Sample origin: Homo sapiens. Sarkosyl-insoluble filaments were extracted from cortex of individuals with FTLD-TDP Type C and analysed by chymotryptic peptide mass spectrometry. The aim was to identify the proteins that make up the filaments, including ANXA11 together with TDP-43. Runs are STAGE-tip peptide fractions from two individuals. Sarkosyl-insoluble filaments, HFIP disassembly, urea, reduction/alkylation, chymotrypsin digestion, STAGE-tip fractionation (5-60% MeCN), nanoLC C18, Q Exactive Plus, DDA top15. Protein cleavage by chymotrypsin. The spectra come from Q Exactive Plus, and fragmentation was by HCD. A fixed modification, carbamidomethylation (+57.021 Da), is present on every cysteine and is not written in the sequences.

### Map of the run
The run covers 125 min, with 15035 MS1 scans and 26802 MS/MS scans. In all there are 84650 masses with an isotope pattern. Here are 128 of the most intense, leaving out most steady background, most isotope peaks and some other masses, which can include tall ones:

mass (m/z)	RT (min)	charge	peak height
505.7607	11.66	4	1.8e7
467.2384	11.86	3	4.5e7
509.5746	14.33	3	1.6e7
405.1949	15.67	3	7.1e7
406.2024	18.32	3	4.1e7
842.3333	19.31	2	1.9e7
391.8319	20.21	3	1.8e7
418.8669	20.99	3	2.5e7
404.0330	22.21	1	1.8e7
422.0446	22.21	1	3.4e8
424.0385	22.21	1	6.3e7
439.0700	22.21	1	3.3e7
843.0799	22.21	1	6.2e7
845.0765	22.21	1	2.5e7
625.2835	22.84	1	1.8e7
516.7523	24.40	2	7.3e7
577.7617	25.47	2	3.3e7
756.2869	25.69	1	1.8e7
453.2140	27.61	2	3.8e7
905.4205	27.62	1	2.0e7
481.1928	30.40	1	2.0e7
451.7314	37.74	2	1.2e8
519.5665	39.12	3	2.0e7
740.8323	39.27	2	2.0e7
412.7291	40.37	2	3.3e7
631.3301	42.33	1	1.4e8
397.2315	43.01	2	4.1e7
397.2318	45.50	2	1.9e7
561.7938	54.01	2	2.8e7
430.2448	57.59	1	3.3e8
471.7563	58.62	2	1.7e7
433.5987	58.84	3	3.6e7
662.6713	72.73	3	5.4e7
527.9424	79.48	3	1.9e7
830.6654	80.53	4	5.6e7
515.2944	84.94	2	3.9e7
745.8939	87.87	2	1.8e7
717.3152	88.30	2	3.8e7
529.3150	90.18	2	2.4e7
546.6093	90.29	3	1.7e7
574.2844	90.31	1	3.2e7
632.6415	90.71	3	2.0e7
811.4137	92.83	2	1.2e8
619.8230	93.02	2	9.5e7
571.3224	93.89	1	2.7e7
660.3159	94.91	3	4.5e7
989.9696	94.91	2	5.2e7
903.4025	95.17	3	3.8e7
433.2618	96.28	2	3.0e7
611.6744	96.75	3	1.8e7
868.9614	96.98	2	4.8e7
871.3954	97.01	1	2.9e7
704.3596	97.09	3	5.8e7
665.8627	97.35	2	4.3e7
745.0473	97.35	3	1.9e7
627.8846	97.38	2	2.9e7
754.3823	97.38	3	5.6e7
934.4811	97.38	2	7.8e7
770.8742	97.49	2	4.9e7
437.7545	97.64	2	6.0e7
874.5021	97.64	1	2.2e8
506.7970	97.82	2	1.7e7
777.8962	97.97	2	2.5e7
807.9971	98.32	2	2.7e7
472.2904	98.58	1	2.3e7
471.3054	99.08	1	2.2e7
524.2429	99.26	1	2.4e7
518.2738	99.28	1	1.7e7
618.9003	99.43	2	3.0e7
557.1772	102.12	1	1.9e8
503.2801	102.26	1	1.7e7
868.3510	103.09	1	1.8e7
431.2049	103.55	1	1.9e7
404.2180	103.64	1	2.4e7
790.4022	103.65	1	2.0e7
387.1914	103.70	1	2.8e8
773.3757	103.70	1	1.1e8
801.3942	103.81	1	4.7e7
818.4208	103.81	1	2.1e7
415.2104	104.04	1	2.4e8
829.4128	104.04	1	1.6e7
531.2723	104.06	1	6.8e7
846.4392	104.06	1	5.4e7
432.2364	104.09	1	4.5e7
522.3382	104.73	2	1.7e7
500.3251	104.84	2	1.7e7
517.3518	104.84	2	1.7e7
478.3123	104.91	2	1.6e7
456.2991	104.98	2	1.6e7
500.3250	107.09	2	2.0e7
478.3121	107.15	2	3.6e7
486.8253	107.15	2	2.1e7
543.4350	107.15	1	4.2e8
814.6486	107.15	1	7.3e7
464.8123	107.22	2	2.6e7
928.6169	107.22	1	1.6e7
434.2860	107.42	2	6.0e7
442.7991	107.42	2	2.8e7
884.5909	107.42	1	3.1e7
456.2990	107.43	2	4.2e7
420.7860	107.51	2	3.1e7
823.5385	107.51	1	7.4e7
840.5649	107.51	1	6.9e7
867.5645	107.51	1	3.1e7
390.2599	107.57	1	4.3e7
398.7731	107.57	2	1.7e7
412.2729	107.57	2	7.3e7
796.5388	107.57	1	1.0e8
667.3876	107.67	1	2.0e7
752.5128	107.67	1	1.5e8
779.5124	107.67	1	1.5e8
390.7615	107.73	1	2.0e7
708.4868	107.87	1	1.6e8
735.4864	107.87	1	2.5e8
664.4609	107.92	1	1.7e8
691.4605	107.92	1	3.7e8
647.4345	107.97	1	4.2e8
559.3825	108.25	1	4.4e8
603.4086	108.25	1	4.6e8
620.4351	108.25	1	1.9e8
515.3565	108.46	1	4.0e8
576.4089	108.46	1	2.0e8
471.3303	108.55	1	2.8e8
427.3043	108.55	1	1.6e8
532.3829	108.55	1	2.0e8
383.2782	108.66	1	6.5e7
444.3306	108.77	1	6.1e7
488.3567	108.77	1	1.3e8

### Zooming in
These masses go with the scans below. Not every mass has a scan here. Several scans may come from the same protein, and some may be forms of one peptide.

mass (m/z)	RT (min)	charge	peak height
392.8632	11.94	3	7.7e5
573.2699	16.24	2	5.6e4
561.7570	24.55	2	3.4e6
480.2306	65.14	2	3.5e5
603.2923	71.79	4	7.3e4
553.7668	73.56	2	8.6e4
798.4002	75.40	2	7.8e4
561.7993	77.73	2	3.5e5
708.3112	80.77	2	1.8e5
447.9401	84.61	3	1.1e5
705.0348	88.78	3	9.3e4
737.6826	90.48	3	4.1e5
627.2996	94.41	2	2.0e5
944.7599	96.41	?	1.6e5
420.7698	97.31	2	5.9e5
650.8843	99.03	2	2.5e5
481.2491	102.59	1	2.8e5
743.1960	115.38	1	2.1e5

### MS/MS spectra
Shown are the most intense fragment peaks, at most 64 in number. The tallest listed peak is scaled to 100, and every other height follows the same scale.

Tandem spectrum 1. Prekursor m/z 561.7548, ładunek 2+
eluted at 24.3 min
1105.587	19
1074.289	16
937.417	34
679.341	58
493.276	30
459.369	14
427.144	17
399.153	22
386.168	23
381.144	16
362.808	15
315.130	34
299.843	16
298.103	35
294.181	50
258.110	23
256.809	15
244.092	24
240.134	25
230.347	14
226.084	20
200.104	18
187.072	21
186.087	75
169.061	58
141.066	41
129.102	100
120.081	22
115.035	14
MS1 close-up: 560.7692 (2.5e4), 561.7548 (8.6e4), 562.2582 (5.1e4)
Fragment matches: 294.181 -> y2 | 493.276 -> y4 | 679.341 -> y6 | 937.417 -> y8 | 186.087 -> b2 | 315.130 -> b3 | 169.061 -> b2-17 | 298.103 -> b3-17 | 427.144 -> b4-17 | 187.072 -> internal EG | 200.104 -> internal AQ | 226.084 -> internal NE-18 | 244.092 -> internal NE | 258.110 -> internal GEA | 386.168 -> internal GEAQ | 120.081 -> F immonium
What it could be:
1. ANEEGEAQKF, probability 99%
From: Antigen peptide transporter 1 (TAP1, Q03518)

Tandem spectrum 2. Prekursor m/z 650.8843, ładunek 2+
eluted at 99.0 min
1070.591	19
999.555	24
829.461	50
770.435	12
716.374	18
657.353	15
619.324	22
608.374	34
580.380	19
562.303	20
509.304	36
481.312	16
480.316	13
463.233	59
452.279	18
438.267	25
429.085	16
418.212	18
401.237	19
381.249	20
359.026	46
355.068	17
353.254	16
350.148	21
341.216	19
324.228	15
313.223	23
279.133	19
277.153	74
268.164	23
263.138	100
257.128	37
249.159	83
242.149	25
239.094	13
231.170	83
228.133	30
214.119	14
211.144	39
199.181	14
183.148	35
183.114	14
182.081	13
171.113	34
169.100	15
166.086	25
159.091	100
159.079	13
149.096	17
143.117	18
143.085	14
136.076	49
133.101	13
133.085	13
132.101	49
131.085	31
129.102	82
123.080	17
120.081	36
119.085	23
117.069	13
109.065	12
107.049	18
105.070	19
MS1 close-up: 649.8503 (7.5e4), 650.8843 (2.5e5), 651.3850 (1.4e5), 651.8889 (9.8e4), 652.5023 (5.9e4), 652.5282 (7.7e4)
Fragment matches: 132.101 -> y1 | 231.170 -> y2 | 277.153 -> b2 | 463.233 -> b3 | 562.303 -> b4 | 619.324 -> b5 | 716.374 -> b6 | 829.461 -> b7 | 999.555 -> b9 | 1070.591 -> b10 | 341.216 -> y4-18 | 249.159 -> a2 | 228.133 -> internal GAV | 242.149 -> internal IGA | 268.164 -> internal GPI | 324.228 -> internal PII | 381.249 -> internal GPII | 136.076 -> Y immonium | 159.091 -> W immonium
What it could be:
1. IYWVGPIIGAVL, probability 99%
From: Aquaporin-4 (AQP4, P55087)

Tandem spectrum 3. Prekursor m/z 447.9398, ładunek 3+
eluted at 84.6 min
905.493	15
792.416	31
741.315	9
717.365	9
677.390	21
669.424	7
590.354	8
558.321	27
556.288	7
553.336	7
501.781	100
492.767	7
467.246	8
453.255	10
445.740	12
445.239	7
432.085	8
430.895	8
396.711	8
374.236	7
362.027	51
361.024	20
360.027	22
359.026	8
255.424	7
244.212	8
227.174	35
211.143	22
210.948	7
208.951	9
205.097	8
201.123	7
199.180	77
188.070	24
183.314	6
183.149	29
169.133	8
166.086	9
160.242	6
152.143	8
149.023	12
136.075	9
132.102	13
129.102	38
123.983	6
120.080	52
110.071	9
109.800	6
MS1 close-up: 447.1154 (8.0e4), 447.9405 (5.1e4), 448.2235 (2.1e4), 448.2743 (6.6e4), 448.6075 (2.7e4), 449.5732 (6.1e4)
Fragment matches: 132.102 -> y1 | 590.354 -> y5 | 677.390 -> y6 | 792.416 -> y7 | 396.711 -> y7(2+) | 905.493 -> y8 | 453.255 -> y8(2+) | 501.781 -> y9(2+) | 558.321 -> y10(2+) | 227.174 -> b2 | 492.767 -> y9-18(2+) | 199.180 -> a2 | 183.149 -> internal LP-28 | 211.143 -> internal LP
What it could be:
1. LLLPLDSSKSRL, probability 99%
From: Myotubularin-related protein 5 (SBF1, O95248)

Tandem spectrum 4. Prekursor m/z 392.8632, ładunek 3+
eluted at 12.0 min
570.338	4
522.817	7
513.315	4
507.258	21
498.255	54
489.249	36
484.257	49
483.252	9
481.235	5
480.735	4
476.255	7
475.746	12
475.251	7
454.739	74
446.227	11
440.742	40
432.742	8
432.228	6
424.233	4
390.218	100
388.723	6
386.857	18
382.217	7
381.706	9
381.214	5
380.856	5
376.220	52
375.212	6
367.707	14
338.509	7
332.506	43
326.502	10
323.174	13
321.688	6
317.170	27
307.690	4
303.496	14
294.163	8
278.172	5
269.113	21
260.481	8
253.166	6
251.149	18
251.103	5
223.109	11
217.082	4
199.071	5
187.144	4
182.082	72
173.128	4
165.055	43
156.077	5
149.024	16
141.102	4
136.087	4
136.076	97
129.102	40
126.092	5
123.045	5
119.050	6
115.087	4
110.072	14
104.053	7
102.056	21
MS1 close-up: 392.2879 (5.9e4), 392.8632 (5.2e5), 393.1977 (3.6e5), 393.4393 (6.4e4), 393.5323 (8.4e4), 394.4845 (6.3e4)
Fragment matches: 182.082 -> y1 | 269.113 -> y2 | 278.172 -> b4(2+) | 321.688 -> b5(2+) | 390.218 -> b6(2+) | 454.739 -> b7(2+) | 498.255 -> b8(2+) | 251.103 -> y2-18 | 253.166 -> b2-17 | 381.214 -> b6-18(2+) | 381.706 -> b6-17(2+) | 446.227 -> b7-17(2+) | 489.249 -> b8-18(2+) | 386.857 -> p-18(3+) | 199.071 -> internal ES-18 | 217.082 -> internal ES | 102.056 -> E immonium | 110.072 -> H immonium | 136.076 -> Y immonium
What it could be:
1. IRERSHESY, probability 99%
From: Sarcosine dehydrogenase, mitochondrial (SARDH, Q9UL12)

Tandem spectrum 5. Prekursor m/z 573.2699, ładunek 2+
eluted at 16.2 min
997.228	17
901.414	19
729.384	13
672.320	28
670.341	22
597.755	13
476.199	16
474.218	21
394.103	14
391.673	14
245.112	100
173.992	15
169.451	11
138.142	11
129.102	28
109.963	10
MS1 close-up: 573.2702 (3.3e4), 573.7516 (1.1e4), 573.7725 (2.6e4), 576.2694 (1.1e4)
Fragment matches: 245.112 -> y2 | 476.199 -> y5 | 672.320 -> y7 | 474.218 -> b4 | 670.341 -> b6 | 901.414 -> b9
What it could be:
1. SKEEPVSSGPE, probability 80%
2. none of these, probability 20%
From: Nucleolar protein 56 (NOP56, O00567), if the peptide is right

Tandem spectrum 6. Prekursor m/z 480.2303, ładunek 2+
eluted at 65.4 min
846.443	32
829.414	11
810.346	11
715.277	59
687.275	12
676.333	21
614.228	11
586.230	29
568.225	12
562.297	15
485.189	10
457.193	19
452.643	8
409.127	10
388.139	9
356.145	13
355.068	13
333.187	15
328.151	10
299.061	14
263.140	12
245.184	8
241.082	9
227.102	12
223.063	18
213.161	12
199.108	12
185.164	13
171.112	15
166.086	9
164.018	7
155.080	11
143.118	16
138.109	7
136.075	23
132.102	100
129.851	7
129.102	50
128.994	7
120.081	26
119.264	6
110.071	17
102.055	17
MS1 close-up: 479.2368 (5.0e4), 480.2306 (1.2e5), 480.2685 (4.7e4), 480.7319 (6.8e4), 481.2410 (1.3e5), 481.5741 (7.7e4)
Fragment matches: 132.102 -> y1 | 245.184 -> y2 | 199.108 -> b2 | 328.151 -> b3 | 457.193 -> b4 | 586.230 -> b5 | 715.277 -> b6 | 568.225 -> b5-18 | 810.346 -> b7-18 | 171.112 -> a2 | 356.145 -> internal PEE | 485.189 -> internal PEEE | 614.228 -> internal PEEEE | 102.055 -> E immonium
What it could be:
1. TPEEEEIL, probability 99%
From: Small ribosomal subunit protein eS8 (RPS8, P62241)

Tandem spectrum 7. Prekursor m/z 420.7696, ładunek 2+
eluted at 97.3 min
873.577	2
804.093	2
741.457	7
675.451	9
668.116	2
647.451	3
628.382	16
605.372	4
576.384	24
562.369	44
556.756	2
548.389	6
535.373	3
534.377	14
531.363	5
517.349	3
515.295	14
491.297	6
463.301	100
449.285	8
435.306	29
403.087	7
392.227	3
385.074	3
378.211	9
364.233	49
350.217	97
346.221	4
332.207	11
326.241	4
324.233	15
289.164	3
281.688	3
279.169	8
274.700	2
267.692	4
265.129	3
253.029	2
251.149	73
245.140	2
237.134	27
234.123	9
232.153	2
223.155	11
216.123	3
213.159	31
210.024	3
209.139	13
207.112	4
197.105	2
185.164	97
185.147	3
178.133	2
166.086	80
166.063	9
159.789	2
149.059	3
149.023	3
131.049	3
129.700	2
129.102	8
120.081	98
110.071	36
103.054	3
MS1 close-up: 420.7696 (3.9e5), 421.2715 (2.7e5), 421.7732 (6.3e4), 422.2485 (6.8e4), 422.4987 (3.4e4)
Fragment matches: 166.086 -> y1 | 279.169 -> y2 | 515.295 -> y4 | 628.382 -> y5 | 741.457 -> y6 | 213.159 -> b2 | 326.241 -> b3 | 463.301 -> b4 | 232.153 -> b4(2+) | 562.369 -> b5 | 281.688 -> b5(2+) | 675.451 -> b6 | 185.164 -> a2 | 435.306 -> a4 | 534.377 -> a5 | 209.139 -> internal HV-28 | 223.155 -> internal LH-28 | 237.134 -> internal HV | 251.149 -> internal LH | 350.217 -> internal LHV | 364.233 -> internal LLH | 110.071 -> H immonium | 120.081 -> F immonium
What it could be:
1. VLLHVLF, probability 99%
From: Nucleolar protein 56 (NOP56, O00567)

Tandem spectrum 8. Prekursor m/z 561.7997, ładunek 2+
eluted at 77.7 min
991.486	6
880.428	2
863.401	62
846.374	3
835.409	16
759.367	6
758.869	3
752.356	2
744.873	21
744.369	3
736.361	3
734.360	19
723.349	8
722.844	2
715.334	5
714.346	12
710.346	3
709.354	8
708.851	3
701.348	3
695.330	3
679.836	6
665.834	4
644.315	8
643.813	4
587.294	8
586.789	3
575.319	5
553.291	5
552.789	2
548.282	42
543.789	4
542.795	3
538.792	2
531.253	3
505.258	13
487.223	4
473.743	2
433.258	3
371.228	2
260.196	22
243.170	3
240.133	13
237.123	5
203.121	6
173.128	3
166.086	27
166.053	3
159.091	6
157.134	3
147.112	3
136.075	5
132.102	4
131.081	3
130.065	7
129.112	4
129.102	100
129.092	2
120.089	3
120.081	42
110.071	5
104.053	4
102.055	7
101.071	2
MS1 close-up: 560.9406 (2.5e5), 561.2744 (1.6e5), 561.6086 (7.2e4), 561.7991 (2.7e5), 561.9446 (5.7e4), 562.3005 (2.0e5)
Fragment matches: 132.102 -> y1 | 260.196 -> y2 | 575.319 -> y4 | 433.258 -> b3 | 548.282 -> b4 | 734.360 -> b5 | 863.401 -> b6 | 991.486 -> b7 | 243.170 -> y2-17 | 371.228 -> y3-18 | 531.253 -> b4-17 | 846.374 -> b6-17 | 129.112 -> a1 | 835.409 -> a6 | 552.789 -> p-18(2+) | 553.291 -> p-17(2+) | 102.055 -> E immonium | 136.075 -> Y immonium | 159.091 -> W immonium
What it could be:
1. RYIDWEKL, probability 99%
From: Protein kinase C beta type (PRKCB, P05771)

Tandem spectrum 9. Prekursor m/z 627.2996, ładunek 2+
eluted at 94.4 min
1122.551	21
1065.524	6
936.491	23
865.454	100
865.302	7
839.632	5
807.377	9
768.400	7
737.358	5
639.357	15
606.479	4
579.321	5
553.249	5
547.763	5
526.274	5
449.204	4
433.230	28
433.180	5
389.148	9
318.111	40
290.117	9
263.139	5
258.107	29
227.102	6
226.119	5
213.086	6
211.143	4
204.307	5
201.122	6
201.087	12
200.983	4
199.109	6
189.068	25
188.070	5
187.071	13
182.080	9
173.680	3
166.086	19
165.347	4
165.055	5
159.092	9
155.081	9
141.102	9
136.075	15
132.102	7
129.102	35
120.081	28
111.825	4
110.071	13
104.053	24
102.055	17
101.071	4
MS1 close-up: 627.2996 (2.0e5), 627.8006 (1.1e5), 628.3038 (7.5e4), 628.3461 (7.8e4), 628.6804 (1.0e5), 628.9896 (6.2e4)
Fragment matches: 166.086 -> y1 | 526.274 -> y4 | 639.357 -> y5 | 768.400 -> y6 | 865.454 -> y7 | 433.230 -> y7(2+) | 936.491 -> y8 | 1065.524 -> y9 | 1122.551 -> y10 | 189.068 -> b2 | 318.111 -> b3 | 389.148 -> b4 | 290.117 -> a3 | 187.071 -> internal GE | 199.109 -> internal PE-28 | 201.087 -> internal EA | 227.102 -> internal PE | 258.107 -> internal GEA | 102.055 -> E immonium | 104.053 -> M immonium | 120.081 -> F immonium
What it could be:
1. MGEAPELRGFF, probability 99%
From: Sarcosine dehydrogenase, mitochondrial (SARDH, Q9UL12)

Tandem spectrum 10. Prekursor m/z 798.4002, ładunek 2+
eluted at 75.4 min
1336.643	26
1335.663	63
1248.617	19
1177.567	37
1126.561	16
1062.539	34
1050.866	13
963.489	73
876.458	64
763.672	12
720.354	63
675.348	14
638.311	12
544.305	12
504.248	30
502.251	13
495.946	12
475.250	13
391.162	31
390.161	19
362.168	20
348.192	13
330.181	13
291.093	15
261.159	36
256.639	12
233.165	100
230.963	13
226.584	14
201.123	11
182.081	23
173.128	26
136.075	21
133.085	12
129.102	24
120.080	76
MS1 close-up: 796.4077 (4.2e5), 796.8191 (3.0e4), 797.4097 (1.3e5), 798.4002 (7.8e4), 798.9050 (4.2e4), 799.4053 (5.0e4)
Fragment matches: 182.081 -> y1 | 963.489 -> y9 | 1248.617 -> y12 | 1335.663 -> y13 | 261.159 -> b2 | 348.192 -> b3 | 720.354 -> b7 | 876.458 -> b8 | 330.181 -> b3-18 | 233.165 -> a2 | 173.128 -> internal TV-28 | 201.123 -> internal TV | 120.080 -> F immonium | 136.075 -> Y immonium
What it could be:
1. LFSADVSRPPGSTVY, probability 90%
From: Sarcosine dehydrogenase, mitochondrial (SARDH, Q9UL12)

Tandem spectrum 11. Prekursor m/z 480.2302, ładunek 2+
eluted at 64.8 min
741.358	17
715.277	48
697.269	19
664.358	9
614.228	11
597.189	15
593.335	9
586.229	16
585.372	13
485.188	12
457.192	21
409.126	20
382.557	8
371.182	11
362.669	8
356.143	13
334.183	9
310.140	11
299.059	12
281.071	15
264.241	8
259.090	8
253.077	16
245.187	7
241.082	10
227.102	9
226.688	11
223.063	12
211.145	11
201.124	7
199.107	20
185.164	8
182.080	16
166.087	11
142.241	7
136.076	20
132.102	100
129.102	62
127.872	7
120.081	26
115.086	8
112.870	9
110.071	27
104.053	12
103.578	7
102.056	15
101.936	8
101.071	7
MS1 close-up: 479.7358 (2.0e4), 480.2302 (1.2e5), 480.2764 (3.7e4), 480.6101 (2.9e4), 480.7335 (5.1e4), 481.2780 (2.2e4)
The same precursor as scan 6. Recurring here: that scan's b2, b4, b5, b6, y1 and y2.
Fragment matches: 132.102 -> y1 | 245.187 -> y2 | 199.107 -> b2 | 457.192 -> b4 | 586.229 -> b5 | 715.277 -> b6 | 310.140 -> b3-18 | 697.269 -> b6-18 | 356.143 -> internal PEE | 485.188 -> internal PEEE | 614.228 -> internal PEEEE | 102.056 -> E immonium
What it could be:
1. TPEEEEIL, probability 99%
From: Small ribosomal subunit protein eS8 (RPS8, P62241)

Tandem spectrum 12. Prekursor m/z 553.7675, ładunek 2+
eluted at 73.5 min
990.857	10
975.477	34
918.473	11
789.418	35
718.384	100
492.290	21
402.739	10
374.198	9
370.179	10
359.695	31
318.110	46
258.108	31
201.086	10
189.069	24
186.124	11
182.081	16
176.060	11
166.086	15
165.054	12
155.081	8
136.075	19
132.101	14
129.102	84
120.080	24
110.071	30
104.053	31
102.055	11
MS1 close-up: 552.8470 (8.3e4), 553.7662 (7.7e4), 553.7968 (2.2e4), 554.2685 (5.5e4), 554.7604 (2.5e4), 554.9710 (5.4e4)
Against scan 9, this peptide measures about 147.06 Da lighter. The peaks in common include that scan's b2, b3 and y1. Moved by the same mass, divided by the ion's charge: scan 9's y5 to 492.290 (y4 here), y7 to 718.384 (y6 here), y7(2+) to 359.695 (y6(2+) here), y8 to 789.418 (y7 here), y9 to 918.473 (y8 here).
Fragment matches: 166.086 -> y1 | 492.290 -> y4 | 718.384 -> y6 | 359.695 -> y6(2+) | 789.418 -> y7 | 918.473 -> y8 | 975.477 -> y9 | 189.069 -> b2 | 318.110 -> b3 | 201.086 -> internal EA | 258.108 -> internal GEA | 102.055 -> E immonium | 104.053 -> M immonium | 120.080 -> F immonium
What it could be:
1. MGEAPELRGF, probability 99%
From: Sarcosine dehydrogenase, mitochondrial (SARDH, Q9UL12)

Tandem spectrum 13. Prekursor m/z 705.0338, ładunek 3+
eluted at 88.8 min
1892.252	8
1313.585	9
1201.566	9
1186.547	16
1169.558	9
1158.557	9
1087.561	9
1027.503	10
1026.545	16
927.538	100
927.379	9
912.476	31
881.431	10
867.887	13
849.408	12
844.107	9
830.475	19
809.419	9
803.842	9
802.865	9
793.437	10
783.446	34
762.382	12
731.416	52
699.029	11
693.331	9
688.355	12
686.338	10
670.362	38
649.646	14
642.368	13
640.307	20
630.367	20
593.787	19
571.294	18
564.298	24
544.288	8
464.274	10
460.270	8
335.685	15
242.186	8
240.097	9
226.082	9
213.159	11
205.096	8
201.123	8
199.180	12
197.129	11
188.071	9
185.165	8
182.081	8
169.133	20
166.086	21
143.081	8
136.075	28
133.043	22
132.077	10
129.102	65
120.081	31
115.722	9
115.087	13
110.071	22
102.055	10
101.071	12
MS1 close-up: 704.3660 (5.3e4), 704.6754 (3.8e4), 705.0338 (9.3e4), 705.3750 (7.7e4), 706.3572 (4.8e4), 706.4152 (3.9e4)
Fragment matches: 205.096 -> y1 | 460.270 -> y3 | 630.367 -> y5 | 731.416 -> y6 | 830.475 -> y7 | 927.538 -> y8 | 464.274 -> y8(2+) | 1087.561 -> y9 | 544.288 -> y9(2+) | 571.294 -> b6 | 670.362 -> b7 | 335.685 -> b7(2+) | 783.446 -> b8 | 912.476 -> b9 | 1026.545 -> b10 | 1186.547 -> b11 | 593.787 -> b11(2+) | 1169.558 -> b11-17 | 762.382 -> b15-17(2+) | 642.368 -> a7 | 699.029 -> p-18(3+) | 169.133 -> internal PV-28 | 185.165 -> internal VI-28 | 197.129 -> internal PV | 201.123 -> internal VT | 213.159 -> internal VI | 101.071 -> Q immonium | 102.055 -> E immonium | 133.043 -> C(cam) immonium
What it could be:
1. SARGAQVIENCPVTGIRVW, probability 99%
From: Sarcosine dehydrogenase, mitochondrial (SARDH, Q9UL12)

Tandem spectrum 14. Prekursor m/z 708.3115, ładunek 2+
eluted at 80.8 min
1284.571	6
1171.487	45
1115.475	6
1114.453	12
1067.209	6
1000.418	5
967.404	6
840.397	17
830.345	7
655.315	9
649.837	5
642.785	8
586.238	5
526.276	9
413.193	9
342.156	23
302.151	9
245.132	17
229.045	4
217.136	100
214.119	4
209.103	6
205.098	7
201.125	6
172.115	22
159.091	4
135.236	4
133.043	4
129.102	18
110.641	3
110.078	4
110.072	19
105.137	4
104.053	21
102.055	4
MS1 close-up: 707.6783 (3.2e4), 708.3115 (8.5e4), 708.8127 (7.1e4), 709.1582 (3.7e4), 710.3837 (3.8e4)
Fragment matches: 205.098 -> y1 | 342.156 -> y2 | 413.193 -> y3 | 526.276 -> y4 | 655.315 -> y5 | 840.397 -> y7 | 1000.418 -> y8 | 1114.453 -> y10 | 1171.487 -> y11 | 586.238 -> y11(2+) | 1284.571 -> y12 | 642.785 -> y12(2+) | 245.132 -> b2 | 302.151 -> b3 | 217.136 -> a2 | 209.103 -> internal AH | 102.055 -> E immonium | 104.053 -> M immonium | 110.072 -> H immonium | 133.043 -> C(cam) immonium | 159.091 -> W immonium
What it could be:
1. MLGGGCGQELAHW, probability 99%
From: Sarcosine dehydrogenase, mitochondrial (SARDH, Q9UL12)

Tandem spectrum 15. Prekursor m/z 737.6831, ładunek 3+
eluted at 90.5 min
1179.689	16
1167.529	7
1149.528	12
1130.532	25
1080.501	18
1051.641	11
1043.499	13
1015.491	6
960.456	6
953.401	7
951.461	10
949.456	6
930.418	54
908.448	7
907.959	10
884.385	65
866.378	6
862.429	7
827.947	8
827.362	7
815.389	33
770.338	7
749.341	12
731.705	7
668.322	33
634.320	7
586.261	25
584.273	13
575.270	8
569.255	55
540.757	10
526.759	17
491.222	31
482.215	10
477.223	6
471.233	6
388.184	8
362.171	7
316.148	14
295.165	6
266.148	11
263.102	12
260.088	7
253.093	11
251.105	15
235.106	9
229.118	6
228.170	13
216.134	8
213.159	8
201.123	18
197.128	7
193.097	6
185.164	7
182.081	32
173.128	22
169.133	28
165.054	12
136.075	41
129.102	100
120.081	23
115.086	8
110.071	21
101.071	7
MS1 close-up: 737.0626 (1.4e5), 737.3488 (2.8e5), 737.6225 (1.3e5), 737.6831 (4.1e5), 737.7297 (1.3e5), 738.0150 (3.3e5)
Fragment matches: 182.081 -> y1 | 569.255 -> y5 | 668.322 -> y6 | 815.389 -> y7 | 930.418 -> y8 | 1043.499 -> y9 | 1130.532 -> y10 | 471.233 -> b4 | 586.261 -> b5 | 770.338 -> b7 | 827.362 -> b8 | 884.385 -> b9 | 491.222 -> b10(2+) | 1080.501 -> b11 | 540.757 -> b11(2+) | 1167.529 -> b12 | 584.273 -> b12(2+) | 866.378 -> b9-18 | 482.215 -> b10-18(2+) | 1149.528 -> b12-18 | 575.270 -> b12-18(2+) | 193.097 -> a2 | 169.133 -> internal PV-28 | 173.128 -> internal SL-28 | 197.128 -> internal PV | 201.123 -> internal SL | 216.134 -> internal KS | 228.170 -> internal VK | 229.118 -> internal LD | 235.106 -> internal DF-28 | 253.093 -> internal HD | 260.088 -> internal SGD | 263.102 -> internal DF | 316.148 -> internal SLD | 362.171 -> internal DFV | 110.071 -> H immonium | 120.081 -> F immonium | 136.075 -> Y immonium
What it could be:
1. GYIHDPSGGPVSLDFVKSGDY isolated at M+1, probability 99%
From: Sarcosine dehydrogenase, mitochondrial (SARDH, Q9UL12)

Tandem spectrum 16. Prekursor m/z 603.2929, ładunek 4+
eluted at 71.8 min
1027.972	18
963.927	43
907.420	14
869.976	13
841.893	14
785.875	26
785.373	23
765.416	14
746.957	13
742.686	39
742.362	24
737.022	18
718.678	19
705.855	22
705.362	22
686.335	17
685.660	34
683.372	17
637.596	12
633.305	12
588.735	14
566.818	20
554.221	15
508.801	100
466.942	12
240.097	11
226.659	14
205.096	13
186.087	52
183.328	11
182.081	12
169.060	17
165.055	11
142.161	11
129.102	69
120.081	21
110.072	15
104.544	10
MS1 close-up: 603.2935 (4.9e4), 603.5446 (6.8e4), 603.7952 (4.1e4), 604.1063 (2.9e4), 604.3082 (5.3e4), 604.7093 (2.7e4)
Fragment matches: 205.096 -> y1 | 508.801 -> y8(2+) | 705.362 -> y11(2+) | 785.373 -> y12(2+) | 963.927 -> y15(2+) | 1027.972 -> y16(2+) | 685.660 -> y16(3+) | 718.678 -> y17(3+) | 742.362 -> y18(3+) | 186.087 -> b2 | 169.060 -> b2-17 | 240.097 -> b3-17 | 785.875 -> y12(2+) isotope
What it could be:
1. GQAVKNDQCYDDIRVSRVTW, probability 90%
From: Coronin-1C (CORO1C, Q9ULV4)

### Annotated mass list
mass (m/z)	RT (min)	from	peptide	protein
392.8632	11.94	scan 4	IRERSHESY	SARDH
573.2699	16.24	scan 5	SKEEPVSSGPE (uncertain)	NOP56, if the peptide is right
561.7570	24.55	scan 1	ANEEGEAQKF	TAP1
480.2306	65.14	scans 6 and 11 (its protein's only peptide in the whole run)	TPEEEEIL	RPS8 (rests on one peptide)
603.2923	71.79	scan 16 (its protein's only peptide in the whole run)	GQAVKNDQCYDDIRVSRVTW	CORO1C (rests on one peptide)
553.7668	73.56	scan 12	MGEAPELRGF	SARDH
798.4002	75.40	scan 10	LFSADVSRPPGSTVY	SARDH
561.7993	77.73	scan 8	RYIDWEKL	PRKCB
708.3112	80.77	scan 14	MLGGGCGQELAHW	SARDH
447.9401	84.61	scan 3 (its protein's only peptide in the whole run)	LLLPLDSSKSRL	SBF1 (rests on one peptide)
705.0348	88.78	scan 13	SARGAQVIENCPVTGIRVW	SARDH
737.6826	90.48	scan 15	GYIHDPSGGPVSLDFVKSGDY isolated at M+1	SARDH
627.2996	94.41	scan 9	MGEAPELRGFF	SARDH
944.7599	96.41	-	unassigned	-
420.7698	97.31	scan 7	VLLHVLF	NOP56
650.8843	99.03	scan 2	IYWVGPIIGAVL	AQP4
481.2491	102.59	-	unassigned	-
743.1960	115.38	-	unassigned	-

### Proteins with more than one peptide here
- Scans 4, 9, 10, 12, 13, 14 and 15: 7 peptides of Sarcosine dehydrogenase, mitochondrial (SARDH, Q9UL12). These scans cover residues 225-243, 394-404, 415-427, 456-464, 593-607 and 868-888 of its 918 residues.